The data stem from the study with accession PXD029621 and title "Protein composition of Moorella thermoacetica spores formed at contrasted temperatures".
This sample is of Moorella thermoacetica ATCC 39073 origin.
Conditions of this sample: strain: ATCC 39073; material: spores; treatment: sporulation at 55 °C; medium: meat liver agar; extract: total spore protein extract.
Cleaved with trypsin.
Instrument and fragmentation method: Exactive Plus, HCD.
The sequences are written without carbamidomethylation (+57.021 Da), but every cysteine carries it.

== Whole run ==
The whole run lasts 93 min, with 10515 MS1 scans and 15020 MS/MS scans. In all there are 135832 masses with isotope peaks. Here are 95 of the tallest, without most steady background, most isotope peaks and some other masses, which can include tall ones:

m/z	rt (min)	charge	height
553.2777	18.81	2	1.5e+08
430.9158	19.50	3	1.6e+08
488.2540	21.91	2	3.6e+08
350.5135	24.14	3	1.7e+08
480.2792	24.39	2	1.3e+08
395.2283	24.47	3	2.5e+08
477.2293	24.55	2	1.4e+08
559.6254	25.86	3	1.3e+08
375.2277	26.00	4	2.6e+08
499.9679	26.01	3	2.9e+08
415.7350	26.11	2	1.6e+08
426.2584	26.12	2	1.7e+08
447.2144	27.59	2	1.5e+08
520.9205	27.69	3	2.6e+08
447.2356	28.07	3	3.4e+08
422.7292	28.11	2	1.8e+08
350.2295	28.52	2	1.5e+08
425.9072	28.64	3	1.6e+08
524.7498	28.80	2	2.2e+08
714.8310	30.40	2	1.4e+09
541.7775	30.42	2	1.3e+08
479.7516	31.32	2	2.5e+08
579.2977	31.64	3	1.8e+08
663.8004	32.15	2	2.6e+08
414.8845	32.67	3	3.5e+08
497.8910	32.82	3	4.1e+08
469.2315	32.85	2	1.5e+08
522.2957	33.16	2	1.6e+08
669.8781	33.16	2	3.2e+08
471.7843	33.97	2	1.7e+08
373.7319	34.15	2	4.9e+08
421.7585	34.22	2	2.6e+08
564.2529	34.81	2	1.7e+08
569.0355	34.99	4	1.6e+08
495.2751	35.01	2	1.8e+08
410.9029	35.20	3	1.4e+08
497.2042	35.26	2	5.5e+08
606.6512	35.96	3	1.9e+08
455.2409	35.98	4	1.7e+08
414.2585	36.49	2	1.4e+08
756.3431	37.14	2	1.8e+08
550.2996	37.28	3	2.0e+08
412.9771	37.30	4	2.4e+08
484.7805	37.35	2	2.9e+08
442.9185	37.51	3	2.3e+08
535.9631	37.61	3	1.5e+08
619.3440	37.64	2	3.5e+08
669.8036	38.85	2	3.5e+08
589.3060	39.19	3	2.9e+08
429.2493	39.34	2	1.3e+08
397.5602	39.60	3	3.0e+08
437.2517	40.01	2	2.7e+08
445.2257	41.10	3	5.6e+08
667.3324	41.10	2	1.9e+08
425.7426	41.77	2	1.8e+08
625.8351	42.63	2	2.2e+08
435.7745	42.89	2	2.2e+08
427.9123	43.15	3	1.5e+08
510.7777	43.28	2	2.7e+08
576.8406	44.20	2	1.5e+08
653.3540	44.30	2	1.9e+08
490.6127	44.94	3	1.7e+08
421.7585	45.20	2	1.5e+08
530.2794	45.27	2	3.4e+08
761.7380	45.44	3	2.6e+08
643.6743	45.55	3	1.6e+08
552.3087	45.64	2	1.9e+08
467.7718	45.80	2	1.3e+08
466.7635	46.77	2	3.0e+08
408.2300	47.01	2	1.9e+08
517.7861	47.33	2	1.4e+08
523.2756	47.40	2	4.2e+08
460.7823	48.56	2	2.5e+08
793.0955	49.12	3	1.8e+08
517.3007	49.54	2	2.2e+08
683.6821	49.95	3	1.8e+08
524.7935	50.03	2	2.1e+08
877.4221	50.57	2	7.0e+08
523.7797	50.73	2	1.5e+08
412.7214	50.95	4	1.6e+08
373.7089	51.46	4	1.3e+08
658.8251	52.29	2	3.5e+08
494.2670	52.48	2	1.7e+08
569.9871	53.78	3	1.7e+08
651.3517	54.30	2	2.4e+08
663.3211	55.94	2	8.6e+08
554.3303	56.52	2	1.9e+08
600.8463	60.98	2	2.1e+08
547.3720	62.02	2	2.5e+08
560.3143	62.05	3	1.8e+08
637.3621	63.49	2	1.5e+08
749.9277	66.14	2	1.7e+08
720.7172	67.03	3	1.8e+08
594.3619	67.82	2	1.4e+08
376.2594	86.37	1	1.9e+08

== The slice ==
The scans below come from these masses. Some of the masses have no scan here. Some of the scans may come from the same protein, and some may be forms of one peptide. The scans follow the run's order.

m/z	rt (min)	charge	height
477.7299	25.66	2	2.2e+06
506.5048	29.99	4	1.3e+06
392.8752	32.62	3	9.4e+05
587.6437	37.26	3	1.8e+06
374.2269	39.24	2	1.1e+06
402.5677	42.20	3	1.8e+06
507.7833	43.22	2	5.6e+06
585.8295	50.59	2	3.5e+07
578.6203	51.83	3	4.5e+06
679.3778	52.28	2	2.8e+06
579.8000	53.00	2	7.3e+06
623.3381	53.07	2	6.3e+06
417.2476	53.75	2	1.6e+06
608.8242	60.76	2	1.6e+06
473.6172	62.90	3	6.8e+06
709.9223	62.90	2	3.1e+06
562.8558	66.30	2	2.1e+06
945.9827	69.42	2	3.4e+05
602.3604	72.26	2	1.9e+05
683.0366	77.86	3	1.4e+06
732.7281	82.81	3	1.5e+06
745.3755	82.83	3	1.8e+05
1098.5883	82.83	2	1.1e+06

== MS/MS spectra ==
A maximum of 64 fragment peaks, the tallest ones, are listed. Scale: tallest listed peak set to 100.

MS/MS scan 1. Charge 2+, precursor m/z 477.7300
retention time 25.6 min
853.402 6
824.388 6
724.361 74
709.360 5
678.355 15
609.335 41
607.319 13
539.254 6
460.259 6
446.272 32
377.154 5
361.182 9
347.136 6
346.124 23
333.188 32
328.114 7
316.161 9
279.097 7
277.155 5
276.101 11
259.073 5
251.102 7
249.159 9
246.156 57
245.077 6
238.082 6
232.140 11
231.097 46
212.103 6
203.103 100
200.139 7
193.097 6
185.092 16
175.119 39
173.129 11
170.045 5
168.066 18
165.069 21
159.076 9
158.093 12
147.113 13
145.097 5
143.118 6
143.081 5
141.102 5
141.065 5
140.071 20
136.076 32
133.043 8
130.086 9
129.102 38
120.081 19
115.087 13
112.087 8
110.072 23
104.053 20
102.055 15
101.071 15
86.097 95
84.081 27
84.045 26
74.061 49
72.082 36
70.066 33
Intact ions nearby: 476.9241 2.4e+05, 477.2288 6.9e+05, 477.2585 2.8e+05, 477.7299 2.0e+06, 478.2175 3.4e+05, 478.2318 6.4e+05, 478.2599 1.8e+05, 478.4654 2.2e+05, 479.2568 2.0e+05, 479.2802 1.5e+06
Leading candidate: TEDYITGR
Chance of being right: 0.99
Other contenders: none
Source protein: Phosphate import ATP-binding protein PstB (pstB, Q2RM86)
Identified fragments: {"203.103": "a2", "86.097": "Imm-L/I", "724.361": "y6", "74.061": "a1", "231.097": "b2", "609.335": "y5", "175.119": "y1", "446.272": "y4", "136.076": "Imm-Y", "333.188": "y3", "84.045": "Imm-E-H2O", "346.124": "b3", "102.055": "Imm-E", "158.093": "y1-NH3", "232.140": "y2", "159.076": "int(TG)", "316.161": "y3-NH3", "249.159": "int(YI-CO)", "112.087": "Imm-R-NH3", "251.102": "int(DY-CO)", "328.114": "b3-H2O", "279.097": "int(DY)", "245.077": "int(ED)", "853.402": "y7", "141.065": "int(TG-H2O)", "277.155": "int(YI)"}

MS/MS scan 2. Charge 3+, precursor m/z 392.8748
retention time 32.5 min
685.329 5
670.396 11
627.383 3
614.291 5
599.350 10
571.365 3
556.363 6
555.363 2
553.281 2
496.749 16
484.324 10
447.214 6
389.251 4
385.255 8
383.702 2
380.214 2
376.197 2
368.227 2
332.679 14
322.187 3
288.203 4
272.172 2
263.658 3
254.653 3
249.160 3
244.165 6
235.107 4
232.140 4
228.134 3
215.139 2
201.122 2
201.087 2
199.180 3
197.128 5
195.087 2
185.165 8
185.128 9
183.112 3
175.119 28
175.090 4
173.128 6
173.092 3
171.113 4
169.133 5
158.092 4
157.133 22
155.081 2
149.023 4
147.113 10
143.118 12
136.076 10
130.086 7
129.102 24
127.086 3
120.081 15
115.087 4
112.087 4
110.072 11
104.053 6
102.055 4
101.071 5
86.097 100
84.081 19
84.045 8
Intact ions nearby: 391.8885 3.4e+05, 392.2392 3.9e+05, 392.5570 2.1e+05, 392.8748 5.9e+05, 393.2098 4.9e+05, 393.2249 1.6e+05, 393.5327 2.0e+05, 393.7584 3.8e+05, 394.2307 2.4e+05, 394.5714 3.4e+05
Leading candidate: ALVNDFREGR
Chance of being right: 0.99
Other contenders: none
Source protein: Ribosome biogenesis GTPase A (Moth_0973, Q2RJV1)
Identified fragments: {"86.097": "Imm-L/I", "175.119": "y1", "157.133": "a2", "496.749": "y8++", "120.081": "Imm-F", "332.679": "y5++", "185.128": "b2", "84.045": "Imm-E-H2O", "447.214": "y7++", "232.140": "y2", "158.092": "y1-NH3", "102.055": "Imm-E", "112.087": "Imm-R-NH3"}

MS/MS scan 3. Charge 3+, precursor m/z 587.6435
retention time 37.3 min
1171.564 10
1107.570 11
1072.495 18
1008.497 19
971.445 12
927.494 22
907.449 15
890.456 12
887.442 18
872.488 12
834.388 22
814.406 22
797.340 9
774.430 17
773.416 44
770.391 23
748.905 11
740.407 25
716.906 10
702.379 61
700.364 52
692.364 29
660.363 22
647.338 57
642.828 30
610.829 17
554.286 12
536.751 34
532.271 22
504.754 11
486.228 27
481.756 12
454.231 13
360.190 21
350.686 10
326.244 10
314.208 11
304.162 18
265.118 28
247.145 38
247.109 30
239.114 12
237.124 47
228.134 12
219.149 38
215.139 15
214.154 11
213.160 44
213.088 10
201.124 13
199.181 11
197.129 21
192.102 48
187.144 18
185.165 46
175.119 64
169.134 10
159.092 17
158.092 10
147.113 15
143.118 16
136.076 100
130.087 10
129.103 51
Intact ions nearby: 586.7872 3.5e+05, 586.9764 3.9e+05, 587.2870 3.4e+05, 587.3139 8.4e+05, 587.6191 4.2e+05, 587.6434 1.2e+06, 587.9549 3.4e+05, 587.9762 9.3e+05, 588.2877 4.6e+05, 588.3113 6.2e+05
Leading candidate: YTIVIVTHNM(ox)QQAAR
Chance of being right: 0.99
Other contenders: none
Source protein: Phosphate import ATP-binding protein PstB (pstB, Q2RM86)
Identified fragments: {"136.076": "Imm-Y", "175.119": "y1", "237.124": "a2", "536.751": "y9++", "642.828": "y11++", "247.109": "b2-H2O", "692.364": "y12++", "265.118": "b2", "486.228": "y8++", "770.391": "y7-CH4SO", "834.388": "y7", "660.363": "y12-CH4SO++", "360.190": "b3-H2O", "1008.497": "y9-CH4SO", "1072.495": "y9", "610.829": "y11-CH4SO++", "907.449": "y8-CH4SO", "454.231": "y8-CH4SO++", "971.445": "y8", "314.208": "int(TIV)", "1107.570": "y10-CH4SO", "748.905": "y13++", "504.754": "y9-CH4SO++", "326.244": "int(IVI)", "1171.564": "y10", "158.092": "y1-NH3", "716.906": "y13-CH4SO++"}

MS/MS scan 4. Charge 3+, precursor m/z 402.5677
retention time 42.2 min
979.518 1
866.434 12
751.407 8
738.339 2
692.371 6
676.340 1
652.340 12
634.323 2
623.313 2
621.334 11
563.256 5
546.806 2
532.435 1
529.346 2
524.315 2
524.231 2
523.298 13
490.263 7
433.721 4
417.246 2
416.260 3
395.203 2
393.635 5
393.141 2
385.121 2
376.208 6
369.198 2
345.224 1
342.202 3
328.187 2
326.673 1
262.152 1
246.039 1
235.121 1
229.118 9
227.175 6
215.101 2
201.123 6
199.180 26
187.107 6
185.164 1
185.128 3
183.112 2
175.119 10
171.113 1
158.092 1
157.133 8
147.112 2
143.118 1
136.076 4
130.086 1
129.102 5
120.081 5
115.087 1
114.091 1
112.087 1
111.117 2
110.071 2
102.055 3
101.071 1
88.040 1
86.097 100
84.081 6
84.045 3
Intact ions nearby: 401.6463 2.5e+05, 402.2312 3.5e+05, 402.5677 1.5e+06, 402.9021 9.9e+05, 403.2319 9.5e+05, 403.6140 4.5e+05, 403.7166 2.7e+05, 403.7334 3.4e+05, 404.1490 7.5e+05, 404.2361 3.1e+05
Leading candidate: IILDVEGYRK
Chance of being right: 0.99
Other contenders: none
Source protein: RNA-binding protein KhpB (khpB, Q2RFI7)
Identified fragments: {"86.097": "Imm-L/I", "199.180": "a2", "523.298": "y4", "652.340": "y5", "866.434": "y7", "229.118": "int(LD)", "751.407": "y6", "490.263": "y8++", "84.081": "Imm-K-NH3", "376.208": "y6++", "227.175": "b2", "201.123": "int(LD-CO)", "187.107": "int(DV-CO)", "129.102": "y1-H2O", "433.721": "y7++", "136.076": "Imm-Y", "84.045": "Imm-E-H2O", "102.055": "Imm-E", "342.202": "int(ILD)", "147.112": "y1", "634.323": "y5-H2O", "215.101": "int(DV)", "546.806": "y9++", "328.187": "int(LDV)", "979.518": "y8", "130.086": "y1-NH3", "262.152": "y4++", "112.087": "Imm-R-NH3", "88.040": "Imm-D", "326.673": "y5++"}

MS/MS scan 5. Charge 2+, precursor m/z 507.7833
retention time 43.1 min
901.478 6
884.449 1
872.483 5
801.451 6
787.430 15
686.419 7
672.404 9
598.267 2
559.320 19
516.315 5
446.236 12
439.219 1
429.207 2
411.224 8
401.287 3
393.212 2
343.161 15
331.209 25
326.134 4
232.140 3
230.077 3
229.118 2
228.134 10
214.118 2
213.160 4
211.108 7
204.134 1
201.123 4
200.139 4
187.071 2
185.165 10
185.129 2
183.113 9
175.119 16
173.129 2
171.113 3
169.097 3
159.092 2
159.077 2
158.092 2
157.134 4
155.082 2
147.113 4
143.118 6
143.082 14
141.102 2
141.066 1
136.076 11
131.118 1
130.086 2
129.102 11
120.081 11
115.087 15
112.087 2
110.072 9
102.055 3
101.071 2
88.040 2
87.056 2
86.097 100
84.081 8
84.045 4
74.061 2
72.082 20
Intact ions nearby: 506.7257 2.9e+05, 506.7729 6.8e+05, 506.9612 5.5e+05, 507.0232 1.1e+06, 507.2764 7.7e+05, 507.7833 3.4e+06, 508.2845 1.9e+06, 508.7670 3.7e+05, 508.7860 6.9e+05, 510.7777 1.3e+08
Leading candidate: LNDLIDGVR
Chance of being right: 0.99
Other contenders: none
Source protein: Phosphate import ATP-binding protein PstB (pstB, Q2RM86)
Identified fragments: {"86.097": "Imm-L/I", "331.209": "y3", "72.082": "Imm-V", "559.320": "y5", "175.119": "y1", "787.430": "y7", "343.161": "b3", "446.236": "y4", "228.134": "b2", "672.404": "y6", "211.108": "b2-NH3", "901.478": "y8", "326.134": "b3-NH3", "200.139": "a2", "201.123": "int(DL-CO)", "230.077": "int(ND)", "229.118": "int(DL)", "158.092": "y1-NH3", "88.040": "Imm-D", "112.087": "Imm-R-NH3", "429.207": "y4-NH3", "87.056": "Imm-N", "884.449": "y8-NH3", "439.219": "b4-NH3"}

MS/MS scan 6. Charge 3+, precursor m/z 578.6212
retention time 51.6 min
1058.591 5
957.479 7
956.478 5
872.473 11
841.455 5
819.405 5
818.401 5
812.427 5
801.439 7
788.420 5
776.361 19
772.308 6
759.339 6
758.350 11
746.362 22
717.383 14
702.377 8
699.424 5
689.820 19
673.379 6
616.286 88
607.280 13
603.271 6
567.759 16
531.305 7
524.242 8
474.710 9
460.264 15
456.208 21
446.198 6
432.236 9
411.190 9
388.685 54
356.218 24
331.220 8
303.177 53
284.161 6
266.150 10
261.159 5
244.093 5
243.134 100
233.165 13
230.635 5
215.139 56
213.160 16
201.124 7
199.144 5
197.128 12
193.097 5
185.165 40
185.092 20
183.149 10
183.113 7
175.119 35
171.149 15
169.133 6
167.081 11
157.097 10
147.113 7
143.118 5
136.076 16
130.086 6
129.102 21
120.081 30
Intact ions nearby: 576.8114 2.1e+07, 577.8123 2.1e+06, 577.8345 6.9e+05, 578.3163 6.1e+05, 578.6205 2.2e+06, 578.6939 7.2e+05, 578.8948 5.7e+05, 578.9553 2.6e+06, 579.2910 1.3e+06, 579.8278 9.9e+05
Leading candidate: LELFPSVGN(deam)GSGDERR
Chance of being right: 0.99
Other contenders: none
Source protein: Ferredoxin (Moth_1200, Q2RJ75)
Identified fragments: {"243.134": "b2", "616.286": "y12++", "215.139": "a2", "388.685": "y7++", "175.119": "y1", "120.081": "Imm-F", "356.218": "b3", "746.362": "y14++", "129.102": "int(VG-CO)", "456.208": "int(PSVGN(deam))", "185.092": "int(PS)", "689.820": "y13++", "776.361": "y7", "567.759": "y11++", "460.264": "y3", "233.165": "int(LF-CO)", "607.280": "y12-H2O++", "758.350": "y7-H2O", "167.081": "int(PS-H2O)", "266.150": "int(PSV-H2O)", "157.097": "int(VG)", "474.710": "y9++", "524.242": "y10++", "331.220": "y2", "284.161": "int(PSV)", "759.339": "y7-NH3", "446.198": "y8++", "230.635": "y3++", "261.159": "int(LF)"}

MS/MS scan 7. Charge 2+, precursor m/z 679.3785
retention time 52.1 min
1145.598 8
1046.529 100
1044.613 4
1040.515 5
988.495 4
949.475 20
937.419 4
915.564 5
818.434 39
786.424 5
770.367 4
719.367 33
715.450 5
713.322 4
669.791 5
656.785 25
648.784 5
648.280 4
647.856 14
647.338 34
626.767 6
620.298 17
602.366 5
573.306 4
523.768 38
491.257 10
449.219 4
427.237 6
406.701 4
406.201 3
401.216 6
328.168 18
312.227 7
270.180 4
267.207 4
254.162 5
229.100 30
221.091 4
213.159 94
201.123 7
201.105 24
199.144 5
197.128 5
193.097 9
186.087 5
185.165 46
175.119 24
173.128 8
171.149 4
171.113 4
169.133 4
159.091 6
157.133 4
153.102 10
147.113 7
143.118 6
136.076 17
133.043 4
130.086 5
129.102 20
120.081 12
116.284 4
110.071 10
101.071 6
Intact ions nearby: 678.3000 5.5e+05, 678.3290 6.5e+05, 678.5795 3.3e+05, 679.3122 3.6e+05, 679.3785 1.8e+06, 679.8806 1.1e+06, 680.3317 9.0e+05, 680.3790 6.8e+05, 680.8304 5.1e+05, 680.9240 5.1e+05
Leading candidate: GQQESLLNVTIR
Chance of being right: 0.90
Other contenders: none
Source protein: Transposase (Moth_2072, Q2RGS2)
Identified fragments: {"175.119": "y1", "101.071": "Imm-Q", "915.564": "y8", "715.450": "y6", "602.366": "y5", "186.087": "b2", "1044.613": "y9"}

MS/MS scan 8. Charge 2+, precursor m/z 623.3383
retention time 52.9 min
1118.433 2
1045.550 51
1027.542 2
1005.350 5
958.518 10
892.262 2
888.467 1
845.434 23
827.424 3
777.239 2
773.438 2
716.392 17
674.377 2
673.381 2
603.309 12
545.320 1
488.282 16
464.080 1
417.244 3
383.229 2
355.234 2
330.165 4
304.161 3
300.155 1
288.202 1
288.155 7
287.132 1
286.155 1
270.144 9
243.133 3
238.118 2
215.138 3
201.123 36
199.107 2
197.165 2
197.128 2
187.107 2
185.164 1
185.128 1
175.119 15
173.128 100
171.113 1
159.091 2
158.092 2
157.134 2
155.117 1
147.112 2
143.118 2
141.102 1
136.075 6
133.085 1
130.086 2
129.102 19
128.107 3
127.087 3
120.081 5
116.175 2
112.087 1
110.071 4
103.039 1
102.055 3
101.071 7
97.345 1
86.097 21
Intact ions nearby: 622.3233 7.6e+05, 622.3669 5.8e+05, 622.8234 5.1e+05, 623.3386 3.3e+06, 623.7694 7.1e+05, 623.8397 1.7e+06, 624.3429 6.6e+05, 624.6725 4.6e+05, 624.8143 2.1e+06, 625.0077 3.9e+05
Leading candidate: TVSLEIDAIER
Chance of being right: 0.99
Other contenders: none
Source protein: Ferredoxin (Moth_1200, Q2RJ75)
Identified fragments: {"173.128": "a2", "1045.550": "y9", "201.123": "b2", "845.434": "y7", "86.097": "Imm-L/I", "716.392": "y6", "488.282": "y4", "175.119": "y1", "603.309": "y5", "958.518": "y8", "270.144": "b3-H2O", "288.155": "b3", "330.165": "int(SLE)", "304.161": "y2", "827.424": "y7-H2O", "215.138": "int(LE-CO)", "243.133": "int(LE)", "417.244": "y3", "102.055": "Imm-E", "383.229": "b4-H2O", "187.107": "int(VS)", "1027.542": "y9-H2O", "157.134": "int(AI-CO)", "158.092": "y1-NH3", "185.128": "int(AI)", "300.155": "int(IDA)", "112.087": "Imm-R-NH3", "287.132": "y2-NH3"}

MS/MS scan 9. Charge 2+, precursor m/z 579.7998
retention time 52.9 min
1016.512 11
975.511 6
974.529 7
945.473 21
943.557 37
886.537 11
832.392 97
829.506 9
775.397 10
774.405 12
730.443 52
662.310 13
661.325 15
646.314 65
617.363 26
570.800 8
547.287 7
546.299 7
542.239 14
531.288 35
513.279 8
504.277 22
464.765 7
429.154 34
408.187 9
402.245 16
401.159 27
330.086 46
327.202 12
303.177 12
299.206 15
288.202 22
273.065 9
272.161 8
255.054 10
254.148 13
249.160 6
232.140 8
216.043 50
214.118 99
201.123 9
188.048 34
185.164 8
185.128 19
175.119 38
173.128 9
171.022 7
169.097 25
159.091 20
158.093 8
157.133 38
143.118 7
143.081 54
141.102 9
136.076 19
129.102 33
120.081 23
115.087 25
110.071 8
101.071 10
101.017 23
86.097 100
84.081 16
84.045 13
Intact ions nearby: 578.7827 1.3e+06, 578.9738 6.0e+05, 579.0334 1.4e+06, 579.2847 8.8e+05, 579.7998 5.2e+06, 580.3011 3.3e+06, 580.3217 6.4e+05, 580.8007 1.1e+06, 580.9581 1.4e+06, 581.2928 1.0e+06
Leading candidate: AAALWDEVAGR
Chance of being right: 0.99
Other contenders: none
Source protein: Phosphate import ATP-binding protein PstB (pstB, Q2RM86)
Identified fragments: {"86.097": "Imm-L/I", "214.118": "b3", "832.392": "y7", "646.314": "y6", "143.081": "b2", "175.119": "y1", "531.288": "y5", "115.087": "a2", "945.473": "y8", "159.091": "Imm-W", "402.245": "y4", "299.206": "a4", "84.045": "Imm-E-H2O", "303.177": "y3", "327.202": "b4", "1016.512": "y9", "408.187": "y7-NH3++", "232.140": "y2", "158.093": "y1-NH3", "513.279": "b5"}
Apparently also in the isolation window: ALSLLDGNSLR (2+), giving b2 185.128, b3 272.161, y2 288.202, y5 546.299, y6 661.325, y7 774.405, y9 974.529

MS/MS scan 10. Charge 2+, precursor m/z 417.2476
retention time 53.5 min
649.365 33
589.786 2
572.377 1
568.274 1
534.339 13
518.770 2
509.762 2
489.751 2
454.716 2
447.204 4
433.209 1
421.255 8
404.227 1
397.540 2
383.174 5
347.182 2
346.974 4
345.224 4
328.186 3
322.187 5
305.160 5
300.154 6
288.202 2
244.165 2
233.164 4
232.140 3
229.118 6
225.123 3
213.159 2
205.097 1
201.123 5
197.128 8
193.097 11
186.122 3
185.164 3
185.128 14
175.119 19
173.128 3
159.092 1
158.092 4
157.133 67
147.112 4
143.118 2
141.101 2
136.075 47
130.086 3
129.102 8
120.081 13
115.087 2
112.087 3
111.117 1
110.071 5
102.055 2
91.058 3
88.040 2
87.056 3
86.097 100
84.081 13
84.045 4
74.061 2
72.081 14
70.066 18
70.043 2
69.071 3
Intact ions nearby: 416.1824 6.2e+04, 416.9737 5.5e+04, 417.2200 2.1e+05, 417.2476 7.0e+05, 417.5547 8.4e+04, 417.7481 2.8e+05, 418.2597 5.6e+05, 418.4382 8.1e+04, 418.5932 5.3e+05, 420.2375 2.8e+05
Leading candidate: AIDLVFR
Chance of being right: 0.99
Other contenders: none
Source protein: Transposase (Moth_2072, Q2RGS2)
Identified fragments: {"86.097": "Imm-L/I", "157.133": "a2", "649.365": "y5", "175.119": "y1", "72.081": "Imm-V", "185.128": "b2", "120.081": "Imm-F", "534.339": "y4", "421.255": "y3", "229.118": "int(ID)", "300.154": "b3", "305.160": "y2-NH3", "201.123": "int(ID-CO)", "322.187": "y2", "158.092": "y1-NH3", "185.164": "int(LV-CO)", "112.087": "Imm-R-NH3", "328.186": "int(DLV)", "213.159": "int(LV)", "88.040": "Imm-D", "404.227": "y3-NH3"}

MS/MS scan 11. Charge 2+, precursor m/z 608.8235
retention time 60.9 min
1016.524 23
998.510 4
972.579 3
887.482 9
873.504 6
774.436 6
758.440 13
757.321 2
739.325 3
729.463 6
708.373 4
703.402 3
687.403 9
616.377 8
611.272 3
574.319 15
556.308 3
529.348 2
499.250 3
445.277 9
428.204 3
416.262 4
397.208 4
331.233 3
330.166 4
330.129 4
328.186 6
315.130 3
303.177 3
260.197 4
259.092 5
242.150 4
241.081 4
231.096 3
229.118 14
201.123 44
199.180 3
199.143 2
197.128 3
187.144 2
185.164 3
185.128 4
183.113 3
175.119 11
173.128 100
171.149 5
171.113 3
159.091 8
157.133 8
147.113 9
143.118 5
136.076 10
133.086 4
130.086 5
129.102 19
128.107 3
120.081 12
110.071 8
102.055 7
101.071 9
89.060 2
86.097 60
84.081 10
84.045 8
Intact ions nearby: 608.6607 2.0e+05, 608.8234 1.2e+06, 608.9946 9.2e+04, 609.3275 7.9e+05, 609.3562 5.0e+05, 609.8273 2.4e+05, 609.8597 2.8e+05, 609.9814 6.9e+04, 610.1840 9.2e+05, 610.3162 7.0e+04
Leading candidate: TVEEAIENALK
Chance of being right: 0.99
Other contenders: none
Source protein: RNA-binding protein KhpB (khpB, Q2RFI7)
Identified fragments: {"173.128": "a2", "86.097": "Imm-L/I", "201.123": "b2", "1016.524": "y9", "129.102": "y1-H2O", "574.319": "y5", "229.118": "int(VE)", "758.440": "y7", "84.081": "Imm-K-NH3", "887.482": "y8", "147.113": "y1", "687.403": "y6", "445.277": "y4", "157.133": "int(AI-CO)", "84.045": "Imm-E-H2O", "102.055": "Imm-E", "130.086": "y1-NH3", "259.092": "int(EE)", "998.510": "y9-H2O", "185.128": "int(AI)", "260.197": "y2", "330.166": "b3", "241.081": "int(EE-H2O)", "330.129": "int(EEA)", "331.233": "y3", "231.096": "int(EE-CO)", "183.113": "b2-H2O", "556.308": "y5-H2O", "315.130": "int(ENA)"}

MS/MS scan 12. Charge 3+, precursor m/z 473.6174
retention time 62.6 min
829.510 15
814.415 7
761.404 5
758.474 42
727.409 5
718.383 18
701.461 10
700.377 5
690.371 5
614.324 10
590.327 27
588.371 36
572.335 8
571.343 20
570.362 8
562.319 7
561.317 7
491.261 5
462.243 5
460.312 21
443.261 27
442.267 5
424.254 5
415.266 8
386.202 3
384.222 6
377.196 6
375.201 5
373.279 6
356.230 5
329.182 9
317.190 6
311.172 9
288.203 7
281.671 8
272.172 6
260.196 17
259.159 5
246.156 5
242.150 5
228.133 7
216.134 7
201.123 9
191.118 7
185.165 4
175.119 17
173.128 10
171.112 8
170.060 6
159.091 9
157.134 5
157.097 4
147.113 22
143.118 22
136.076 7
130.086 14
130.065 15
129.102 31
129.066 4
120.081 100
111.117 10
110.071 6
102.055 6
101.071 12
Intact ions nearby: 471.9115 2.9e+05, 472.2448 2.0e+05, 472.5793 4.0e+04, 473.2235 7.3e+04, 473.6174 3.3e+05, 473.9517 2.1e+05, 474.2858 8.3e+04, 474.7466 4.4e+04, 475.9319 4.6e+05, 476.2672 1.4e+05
Leading candidate: SKGAVFAGIQSLLK
Chance of being right: 0.99
Other contenders: none
Source protein: Ferredoxin (Moth_1200, Q2RJ75)
Identified fragments: {"120.081": "Imm-F", "758.474": "y7", "588.371": "y5", "129.102": "y1-H2O", "443.261": "b5", "590.327": "b6", "143.118": "int(AV-CO)", "147.113": "y1", "460.312": "y4", "571.343": "y5-NH3", "718.383": "b8", "260.196": "y2", "829.510": "y8", "130.086": "y1-NH3", "101.071": "Imm-Q", "173.128": "int(SL-CO)", "701.461": "y6", "311.172": "int(IQS-H2O)", "201.123": "int(SL)", "329.182": "int(IQS)", "415.266": "y8++", "171.112": "int(AV)", "570.362": "y5-H2O", "228.133": "int(GAV)", "216.134": "b2", "373.279": "y3", "375.201": "int(GAVF)", "700.377": "b8-H2O", "442.267": "int(IQSL)", "242.150": "int(IQ)", "356.230": "int(KGAV)", "129.066": "int(GA)", "386.202": "int(GIQS)"}

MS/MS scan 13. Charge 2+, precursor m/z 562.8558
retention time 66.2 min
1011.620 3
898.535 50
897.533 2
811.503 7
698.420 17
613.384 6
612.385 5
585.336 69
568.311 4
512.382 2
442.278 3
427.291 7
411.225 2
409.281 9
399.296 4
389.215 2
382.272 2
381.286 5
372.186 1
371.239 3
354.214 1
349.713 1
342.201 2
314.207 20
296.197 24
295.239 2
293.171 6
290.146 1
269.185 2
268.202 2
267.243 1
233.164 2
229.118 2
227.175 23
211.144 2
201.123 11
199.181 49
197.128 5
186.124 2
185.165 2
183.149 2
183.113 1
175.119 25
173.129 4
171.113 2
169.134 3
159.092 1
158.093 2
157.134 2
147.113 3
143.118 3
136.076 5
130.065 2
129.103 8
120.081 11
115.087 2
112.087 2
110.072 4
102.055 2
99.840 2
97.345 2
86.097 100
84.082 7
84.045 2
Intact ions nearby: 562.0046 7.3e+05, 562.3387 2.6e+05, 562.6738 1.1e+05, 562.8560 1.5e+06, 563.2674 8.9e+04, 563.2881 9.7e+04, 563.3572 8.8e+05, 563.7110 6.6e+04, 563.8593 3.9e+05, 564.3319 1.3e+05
Leading candidate: LLSLLPVVDR
Chance of being right: 0.99
Other contenders: none
Source protein: Transposase (Moth_2072, Q2RGS2)
Identified fragments: {"86.097": "Imm-L/I", "585.336": "y5", "898.535": "y8", "199.181": "a2", "175.119": "y1", "296.197": "b3-H2O", "227.175": "b2", "314.207": "b3", "698.420": "y6", "201.123": "int(LS)", "409.281": "b4-H2O", "427.291": "b4", "811.503": "y7", "293.171": "y5++", "197.128": "int(PV)", "399.296": "a4", "173.129": "int(LS-CO)", "568.311": "y5-NH3", "169.134": "int(PV-CO)", "1011.620": "y9", "389.215": "y3", "158.093": "y1-NH3", "211.144": "int(LP)", "183.149": "int(LP-CO)", "411.225": "int(PVVD)", "112.087": "Imm-R-NH3", "183.113": "int(LS-H2O)", "290.146": "y2", "349.713": "y6++", "372.186": "y3-NH3"}

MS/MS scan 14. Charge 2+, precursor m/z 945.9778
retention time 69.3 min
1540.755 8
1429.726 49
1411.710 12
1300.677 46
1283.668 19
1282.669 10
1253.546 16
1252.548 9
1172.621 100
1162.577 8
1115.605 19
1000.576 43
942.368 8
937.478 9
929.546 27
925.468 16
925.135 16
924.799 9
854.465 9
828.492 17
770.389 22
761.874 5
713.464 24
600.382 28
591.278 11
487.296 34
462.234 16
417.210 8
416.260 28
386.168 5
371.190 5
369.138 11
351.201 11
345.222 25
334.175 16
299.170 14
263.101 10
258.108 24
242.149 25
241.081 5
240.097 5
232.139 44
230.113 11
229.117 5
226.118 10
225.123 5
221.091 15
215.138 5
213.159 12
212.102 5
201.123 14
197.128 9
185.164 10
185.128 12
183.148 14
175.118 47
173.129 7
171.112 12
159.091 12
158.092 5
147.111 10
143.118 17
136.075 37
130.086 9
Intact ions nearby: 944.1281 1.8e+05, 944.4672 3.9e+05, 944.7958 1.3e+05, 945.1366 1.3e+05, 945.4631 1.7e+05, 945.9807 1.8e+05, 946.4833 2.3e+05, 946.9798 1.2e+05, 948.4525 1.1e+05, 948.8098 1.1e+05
Leading candidate: YGIQEQGDATDILAAIGR
Chance of being right: 0.99
Other contenders: none
Source protein: Ribosome biogenesis GTPase A (Moth_0973, Q2RJV1)
Identified fragments: {"1172.621": "y12", "1429.726": "y14", "175.118": "y1", "1300.677": "y13", "232.139": "y2", "1000.576": "y10", "136.075": "Imm-Y", "487.296": "y5", "416.260": "y4", "600.382": "y6", "929.546": "y9", "242.149": "int(IQ)", "345.222": "y3", "713.464": "y7", "258.108": "int(QE)", "770.389": "y15-H2O++", "1283.668": "y13-NH3", "1115.605": "y11", "143.118": "int(GI-CO)", "828.492": "y8", "334.175": "b3", "462.234": "b4", "221.091": "b2", "299.170": "int(GIQ)", "201.123": "int(DI-CO)", "185.128": "int(LA)", "171.112": "int(GI)", "1411.710": "y14-H2O", "591.278": "b5", "230.113": "int(QE-CO)", "1282.669": "y13-H2O", "937.478": "parent-NH3++", "1540.755": "y15-NH3", "158.092": "y1-NH3", "371.190": "int(IQE)", "386.168": "int(QEQ)", "240.097": "int(QE-H2O)", "229.117": "int(DI)"}

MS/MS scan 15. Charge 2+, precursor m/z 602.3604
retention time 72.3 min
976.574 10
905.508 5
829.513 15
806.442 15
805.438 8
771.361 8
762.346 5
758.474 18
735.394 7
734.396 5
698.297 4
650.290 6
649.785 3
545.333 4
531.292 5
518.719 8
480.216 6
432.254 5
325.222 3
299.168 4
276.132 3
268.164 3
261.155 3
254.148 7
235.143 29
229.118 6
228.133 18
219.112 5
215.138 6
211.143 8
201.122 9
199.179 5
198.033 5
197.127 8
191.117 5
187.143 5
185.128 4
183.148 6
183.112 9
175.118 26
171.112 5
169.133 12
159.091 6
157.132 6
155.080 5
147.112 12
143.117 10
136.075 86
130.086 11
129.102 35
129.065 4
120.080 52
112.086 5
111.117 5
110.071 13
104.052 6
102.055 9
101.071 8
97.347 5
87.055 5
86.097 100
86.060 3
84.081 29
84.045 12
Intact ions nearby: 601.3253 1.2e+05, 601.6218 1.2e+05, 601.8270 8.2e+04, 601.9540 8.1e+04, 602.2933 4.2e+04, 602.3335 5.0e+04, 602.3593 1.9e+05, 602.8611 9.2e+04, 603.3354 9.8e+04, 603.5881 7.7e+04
Against scan 12, the neutral mass is about 215.12 Da lighter. Shared peaks include scan 12's y1, y7 and y8. Moved by the same mass: scan 12's b5 to 228.133 (b3 here).
Leading candidate: GAVFAGIQSLLK
Chance of being right: 0.90
Other contenders: none
Source protein: Ferredoxin (Moth_1200, Q2RJ75)
Identified fragments: {"86.097": "Imm-L/I", "120.080": "Imm-F", "129.102": "y1-H2O", "84.081": "Imm-K-NH3", "228.133": "b3", "758.474": "y7", "829.513": "y8", "147.112": "y1", "84.045": "Imm-Q-NH3", "130.086": "y1-NH3", "976.574": "y9", "101.071": "a2", "129.065": "b2", "299.168": "int(GIQ)", "276.132": "int(FAG)"}

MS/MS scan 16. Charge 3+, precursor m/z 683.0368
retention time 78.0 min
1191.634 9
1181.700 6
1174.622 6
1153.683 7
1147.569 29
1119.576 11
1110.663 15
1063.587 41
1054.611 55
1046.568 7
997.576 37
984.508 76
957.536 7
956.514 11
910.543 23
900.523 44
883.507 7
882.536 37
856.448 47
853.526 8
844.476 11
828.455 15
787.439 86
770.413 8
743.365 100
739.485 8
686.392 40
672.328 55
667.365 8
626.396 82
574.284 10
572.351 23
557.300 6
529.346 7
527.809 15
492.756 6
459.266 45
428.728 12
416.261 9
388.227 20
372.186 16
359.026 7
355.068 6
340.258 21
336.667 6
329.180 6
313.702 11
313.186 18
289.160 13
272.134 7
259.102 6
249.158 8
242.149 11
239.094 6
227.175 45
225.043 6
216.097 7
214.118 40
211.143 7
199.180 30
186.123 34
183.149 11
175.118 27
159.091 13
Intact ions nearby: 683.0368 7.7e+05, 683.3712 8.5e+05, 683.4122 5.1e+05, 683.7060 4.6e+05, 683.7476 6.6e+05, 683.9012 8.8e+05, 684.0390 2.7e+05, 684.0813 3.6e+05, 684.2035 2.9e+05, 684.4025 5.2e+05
Leading candidate: RGETLDALQYLTNLAVNR
Chance of being right: 0.99
Other contenders: none
Source protein: RNA-binding protein KhpB (khpB, Q2RFI7)
Identified fragments: {"743.365": "b7", "787.439": "y7", "984.508": "b9", "672.328": "b6", "856.448": "b8", "459.266": "y4", "900.523": "y8", "1063.587": "y9", "214.118": "int(VN)", "686.392": "y6", "186.123": "int(VN-CO)", "1147.569": "b10", "175.118": "y1", "572.351": "y5", "388.227": "y3", "313.186": "int(ALQ)", "372.186": "b7++", "828.455": "a8", "289.160": "y2", "428.728": "b8++", "956.514": "a9", "1119.576": "a10", "242.149": "int(LQ)", "574.284": "b10++", "1191.634": "y10", "770.413": "y7-NH3", "1046.568": "y9-NH3", "216.097": "int(TN)", "272.134": "y2-NH3", "492.756": "b9++", "557.300": "b5", "336.667": "b6++", "1174.622": "y10-NH3", "329.180": "int(LTN)"}
Apparently also in the isolation window: ILLIGAGQTALSGNLPLLQR (3+), giving b2 227.175, b3 340.258, y3 416.261, y4 529.346, y5 626.396, y7 853.526, y8 910.543, y9 997.576, y10 1110.663, y11 1181.700

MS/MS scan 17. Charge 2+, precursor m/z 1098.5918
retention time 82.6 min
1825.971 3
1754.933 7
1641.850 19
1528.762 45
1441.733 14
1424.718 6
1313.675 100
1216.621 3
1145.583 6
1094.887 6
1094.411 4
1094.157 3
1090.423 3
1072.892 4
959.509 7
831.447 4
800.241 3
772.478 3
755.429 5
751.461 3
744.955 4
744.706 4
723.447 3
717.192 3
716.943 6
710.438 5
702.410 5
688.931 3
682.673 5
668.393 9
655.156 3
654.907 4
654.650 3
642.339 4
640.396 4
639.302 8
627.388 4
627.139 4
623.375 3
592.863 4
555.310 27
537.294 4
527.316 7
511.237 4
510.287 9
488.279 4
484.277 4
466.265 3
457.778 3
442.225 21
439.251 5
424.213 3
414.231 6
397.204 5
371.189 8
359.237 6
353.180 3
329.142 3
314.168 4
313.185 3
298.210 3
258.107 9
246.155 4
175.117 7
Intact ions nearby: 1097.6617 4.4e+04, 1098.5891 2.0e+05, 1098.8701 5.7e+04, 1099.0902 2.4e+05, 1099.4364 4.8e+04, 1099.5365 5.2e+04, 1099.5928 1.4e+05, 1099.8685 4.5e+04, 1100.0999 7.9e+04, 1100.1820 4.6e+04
Leading candidate: GAELALLSQPAWQETLELAR
Chance of being right: 0.99
Other contenders: none
Source protein: Ferredoxin (Moth_1200, Q2RJ75)
Identified fragments: {"1313.675": "y11", "1528.762": "y13", "555.310": "b6", "442.225": "b5", "1641.850": "y14", "1441.733": "y12", "668.393": "b7", "258.107": "b3", "371.189": "b4", "527.316": "a6", "1754.933": "y15", "175.117": "y1", "959.509": "y8", "414.231": "a5", "1145.583": "y9", "359.237": "y3", "1424.718": "y12-NH3", "702.410": "y6", "755.429": "b8", "314.168": "int(AEL)", "831.447": "y7", "488.279": "y4", "537.294": "b6-H2O", "640.396": "a7", "246.155": "y2", "424.213": "b5-H2O", "1825.971": "y16", "353.180": "b4-H2O", "298.210": "int(LAL)", "1216.621": "y10"}

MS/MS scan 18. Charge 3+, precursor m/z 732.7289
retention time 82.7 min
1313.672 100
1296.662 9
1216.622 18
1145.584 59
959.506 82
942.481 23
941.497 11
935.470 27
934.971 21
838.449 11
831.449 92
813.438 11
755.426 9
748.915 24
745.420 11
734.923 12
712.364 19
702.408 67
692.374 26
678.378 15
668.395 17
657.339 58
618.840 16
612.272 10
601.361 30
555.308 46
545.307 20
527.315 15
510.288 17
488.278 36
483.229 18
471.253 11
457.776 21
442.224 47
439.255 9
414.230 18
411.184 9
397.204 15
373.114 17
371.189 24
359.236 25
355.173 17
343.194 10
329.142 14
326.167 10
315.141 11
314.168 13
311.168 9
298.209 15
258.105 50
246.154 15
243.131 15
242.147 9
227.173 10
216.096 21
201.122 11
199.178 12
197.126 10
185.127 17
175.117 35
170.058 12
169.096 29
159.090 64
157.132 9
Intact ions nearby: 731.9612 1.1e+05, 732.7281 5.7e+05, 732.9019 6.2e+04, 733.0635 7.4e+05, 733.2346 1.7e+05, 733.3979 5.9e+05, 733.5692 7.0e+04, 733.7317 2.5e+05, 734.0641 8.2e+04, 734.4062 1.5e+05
Same neutral mass as scan 17, in a different charge state and at about the same time. Recurring here: that scan's y3, y4, y6, y7, y8, y9, y10 and y11.
Leading candidate: GAELALLSQPAWQETLELAR
Chance of being right: 0.99
Other contenders: none
Source protein: Ferredoxin (Moth_1200, Q2RJ75)
Identified fragments: {"1313.672": "y11", "831.449": "y7", "959.506": "y8", "702.408": "y6", "159.090": "Imm-W", "1145.584": "y9", "657.339": "y11++", "258.105": "b3", "442.224": "b5", "555.308": "b6", "488.278": "y4", "175.117": "y1", "601.361": "y5", "169.096": "int(PA)", "359.236": "y3", "371.189": "b4", "942.481": "y8-NH3", "216.096": "int(SQ)", "712.364": "y12-H2O++", "414.230": "a5", "483.229": "int(QPAW)", "1216.622": "y10", "668.395": "b7", "355.173": "int(PAW)", "185.127": "int(LA)", "246.154": "y2", "527.315": "a6", "298.209": "int(LAL)", "243.131": "int(EL)", "314.168": "int(AEL)", "199.178": "int(LL-CO)", "201.122": "int(LS)", "471.253": "y4-NH3", "941.497": "y8-H2O", "315.141": "int(WQ)", "813.438": "y7-H2O", "227.173": "int(LL)", "612.272": "int(PAWQE)", "343.194": "y6-NH3++", "755.426": "b8", "157.132": "int(LA-CO)"}

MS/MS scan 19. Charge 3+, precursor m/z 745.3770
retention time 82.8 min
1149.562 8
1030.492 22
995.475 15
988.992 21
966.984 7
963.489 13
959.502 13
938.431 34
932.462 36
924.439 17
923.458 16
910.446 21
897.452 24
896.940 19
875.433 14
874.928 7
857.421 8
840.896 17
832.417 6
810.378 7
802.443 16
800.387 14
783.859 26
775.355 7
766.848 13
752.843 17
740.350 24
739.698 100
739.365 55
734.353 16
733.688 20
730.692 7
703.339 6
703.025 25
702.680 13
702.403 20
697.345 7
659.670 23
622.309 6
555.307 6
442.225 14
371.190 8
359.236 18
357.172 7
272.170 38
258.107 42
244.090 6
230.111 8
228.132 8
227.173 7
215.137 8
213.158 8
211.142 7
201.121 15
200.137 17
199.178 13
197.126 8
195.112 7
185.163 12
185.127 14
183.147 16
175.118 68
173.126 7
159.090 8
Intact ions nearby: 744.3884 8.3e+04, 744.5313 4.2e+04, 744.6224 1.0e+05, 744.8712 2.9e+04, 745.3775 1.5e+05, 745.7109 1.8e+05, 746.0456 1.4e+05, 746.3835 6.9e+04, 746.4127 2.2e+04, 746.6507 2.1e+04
Leading candidate: GAELALLSQPAWQETLELAR plus a calcium ion in place of two protons (+37.947 Da), site not determined
Chance of being right: 0.40
Other contenders: anything else (0.60)
Source protein: Ferredoxin (Moth_1200, Q2RJ75), if the peptide is right
Identified fragments: {"739.698": "parent-NH3+++", "175.118": "y1", "739.365": "parent-H2O+++", "258.107": "b3", "932.462": "y16++", "783.859": "y13++", "740.350": "y12++", "659.670": "y17+++", "988.992": "y17++", "702.403": "y6", "896.940": "y15++", "359.236": "y3", "923.458": "y16-H2O++", "201.121": "int(LS)", "185.127": "int(LA)", "442.225": "b5", "702.680": "y18+++", "199.178": "int(LL-CO)", "215.137": "int(TL)", "159.090": "Imm-W", "197.126": "int(TL-H2O)", "371.190": "b4", "230.111": "a3", "775.355": "y13-NH3++", "227.173": "int(LL)", "173.126": "int(LS-CO)", "555.307": "b6"}

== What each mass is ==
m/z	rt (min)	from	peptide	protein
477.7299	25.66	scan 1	TEDYITGR	pstB
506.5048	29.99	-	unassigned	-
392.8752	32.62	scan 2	ALVNDFREGR	Ribosome biogenesis GTPase A (Q2RJV1)
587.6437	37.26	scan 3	YTIVIVTHNM(ox)QQAAR	pstB
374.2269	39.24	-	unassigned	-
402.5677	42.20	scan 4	IILDVEGYRK	khpB
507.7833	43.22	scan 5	LNDLIDGVR	pstB
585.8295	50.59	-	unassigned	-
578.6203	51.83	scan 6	LELFPSVGN(deam)GSGDERR	Ferredoxin (Q2RJ75)
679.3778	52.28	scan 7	GQQESLLNVTIR	Transposase (Q2RGS2)
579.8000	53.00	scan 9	AAALWDEVAGR	pstB
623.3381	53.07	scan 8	TVSLEIDAIER	Ferredoxin (Q2RJ75)
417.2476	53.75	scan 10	AIDLVFR	Transposase (Q2RGS2)
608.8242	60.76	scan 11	TVEEAIENALK	khpB
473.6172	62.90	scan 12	SKGAVFAGIQSLLK	Ferredoxin (Q2RJ75)
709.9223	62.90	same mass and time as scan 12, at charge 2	SKGAVFAGIQSLLK	Ferredoxin (Q2RJ75)
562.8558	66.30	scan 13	LLSLLPVVDR	Transposase (Q2RGS2)
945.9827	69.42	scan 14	YGIQEQGDATDILAAIGR	Ribosome biogenesis GTPase A (Q2RJV1)
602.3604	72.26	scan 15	GAVFAGIQSLLK	Ferredoxin (Q2RJ75)
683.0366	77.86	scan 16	RGETLDALQYLTNLAVNR	khpB
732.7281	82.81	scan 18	GAELALLSQPAWQETLELAR	Ferredoxin (Q2RJ75)
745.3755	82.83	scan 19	GAELALLSQPAWQETLELAR + a calcium ion in place of two protons (+37.947 Da) (site open) (only a guess)	Ferredoxin (Q2RJ75), if the peptide is right
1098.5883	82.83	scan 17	GAELALLSQPAWQETLELAR	Ferredoxin (Q2RJ75)

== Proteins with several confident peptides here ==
- Scans 1, 3, 5 and 9: 4 peptides of Phosphate import ATP-binding protein PstB (pstB, Q2RM86). These scans cover residues 54-62, 131-141, 198-212 and 243-250 of its 252 residues.
- Scans 2 and 14: 2 peptides of Ribosome biogenesis GTPase A (Moth_0973, Q2RJV1). These scans cover residues 216-233 and 252-261 of its 270 residues.
- Scans 4, 11 and 16: 3 peptides of RNA-binding protein KhpB (khpB, Q2RFI7). These scans cover residues 10-20, 106-123 and 131-140 of its 206 residues.
- Scans 6, 8, 12, 15, 17 and 18: 5 peptides of Ferredoxin (Moth_1200, Q2RJ75). These scans cover residues 507-531, 571-590 and 618-633 of its 635 residues. Scan 19 may belong here too.
- Scans 7, 10 and 13: 3 peptides of Transposase (Moth_2072, Q2RGS2). These scans cover residues 150-159, 206-212 and 249-260 of its 306 residues.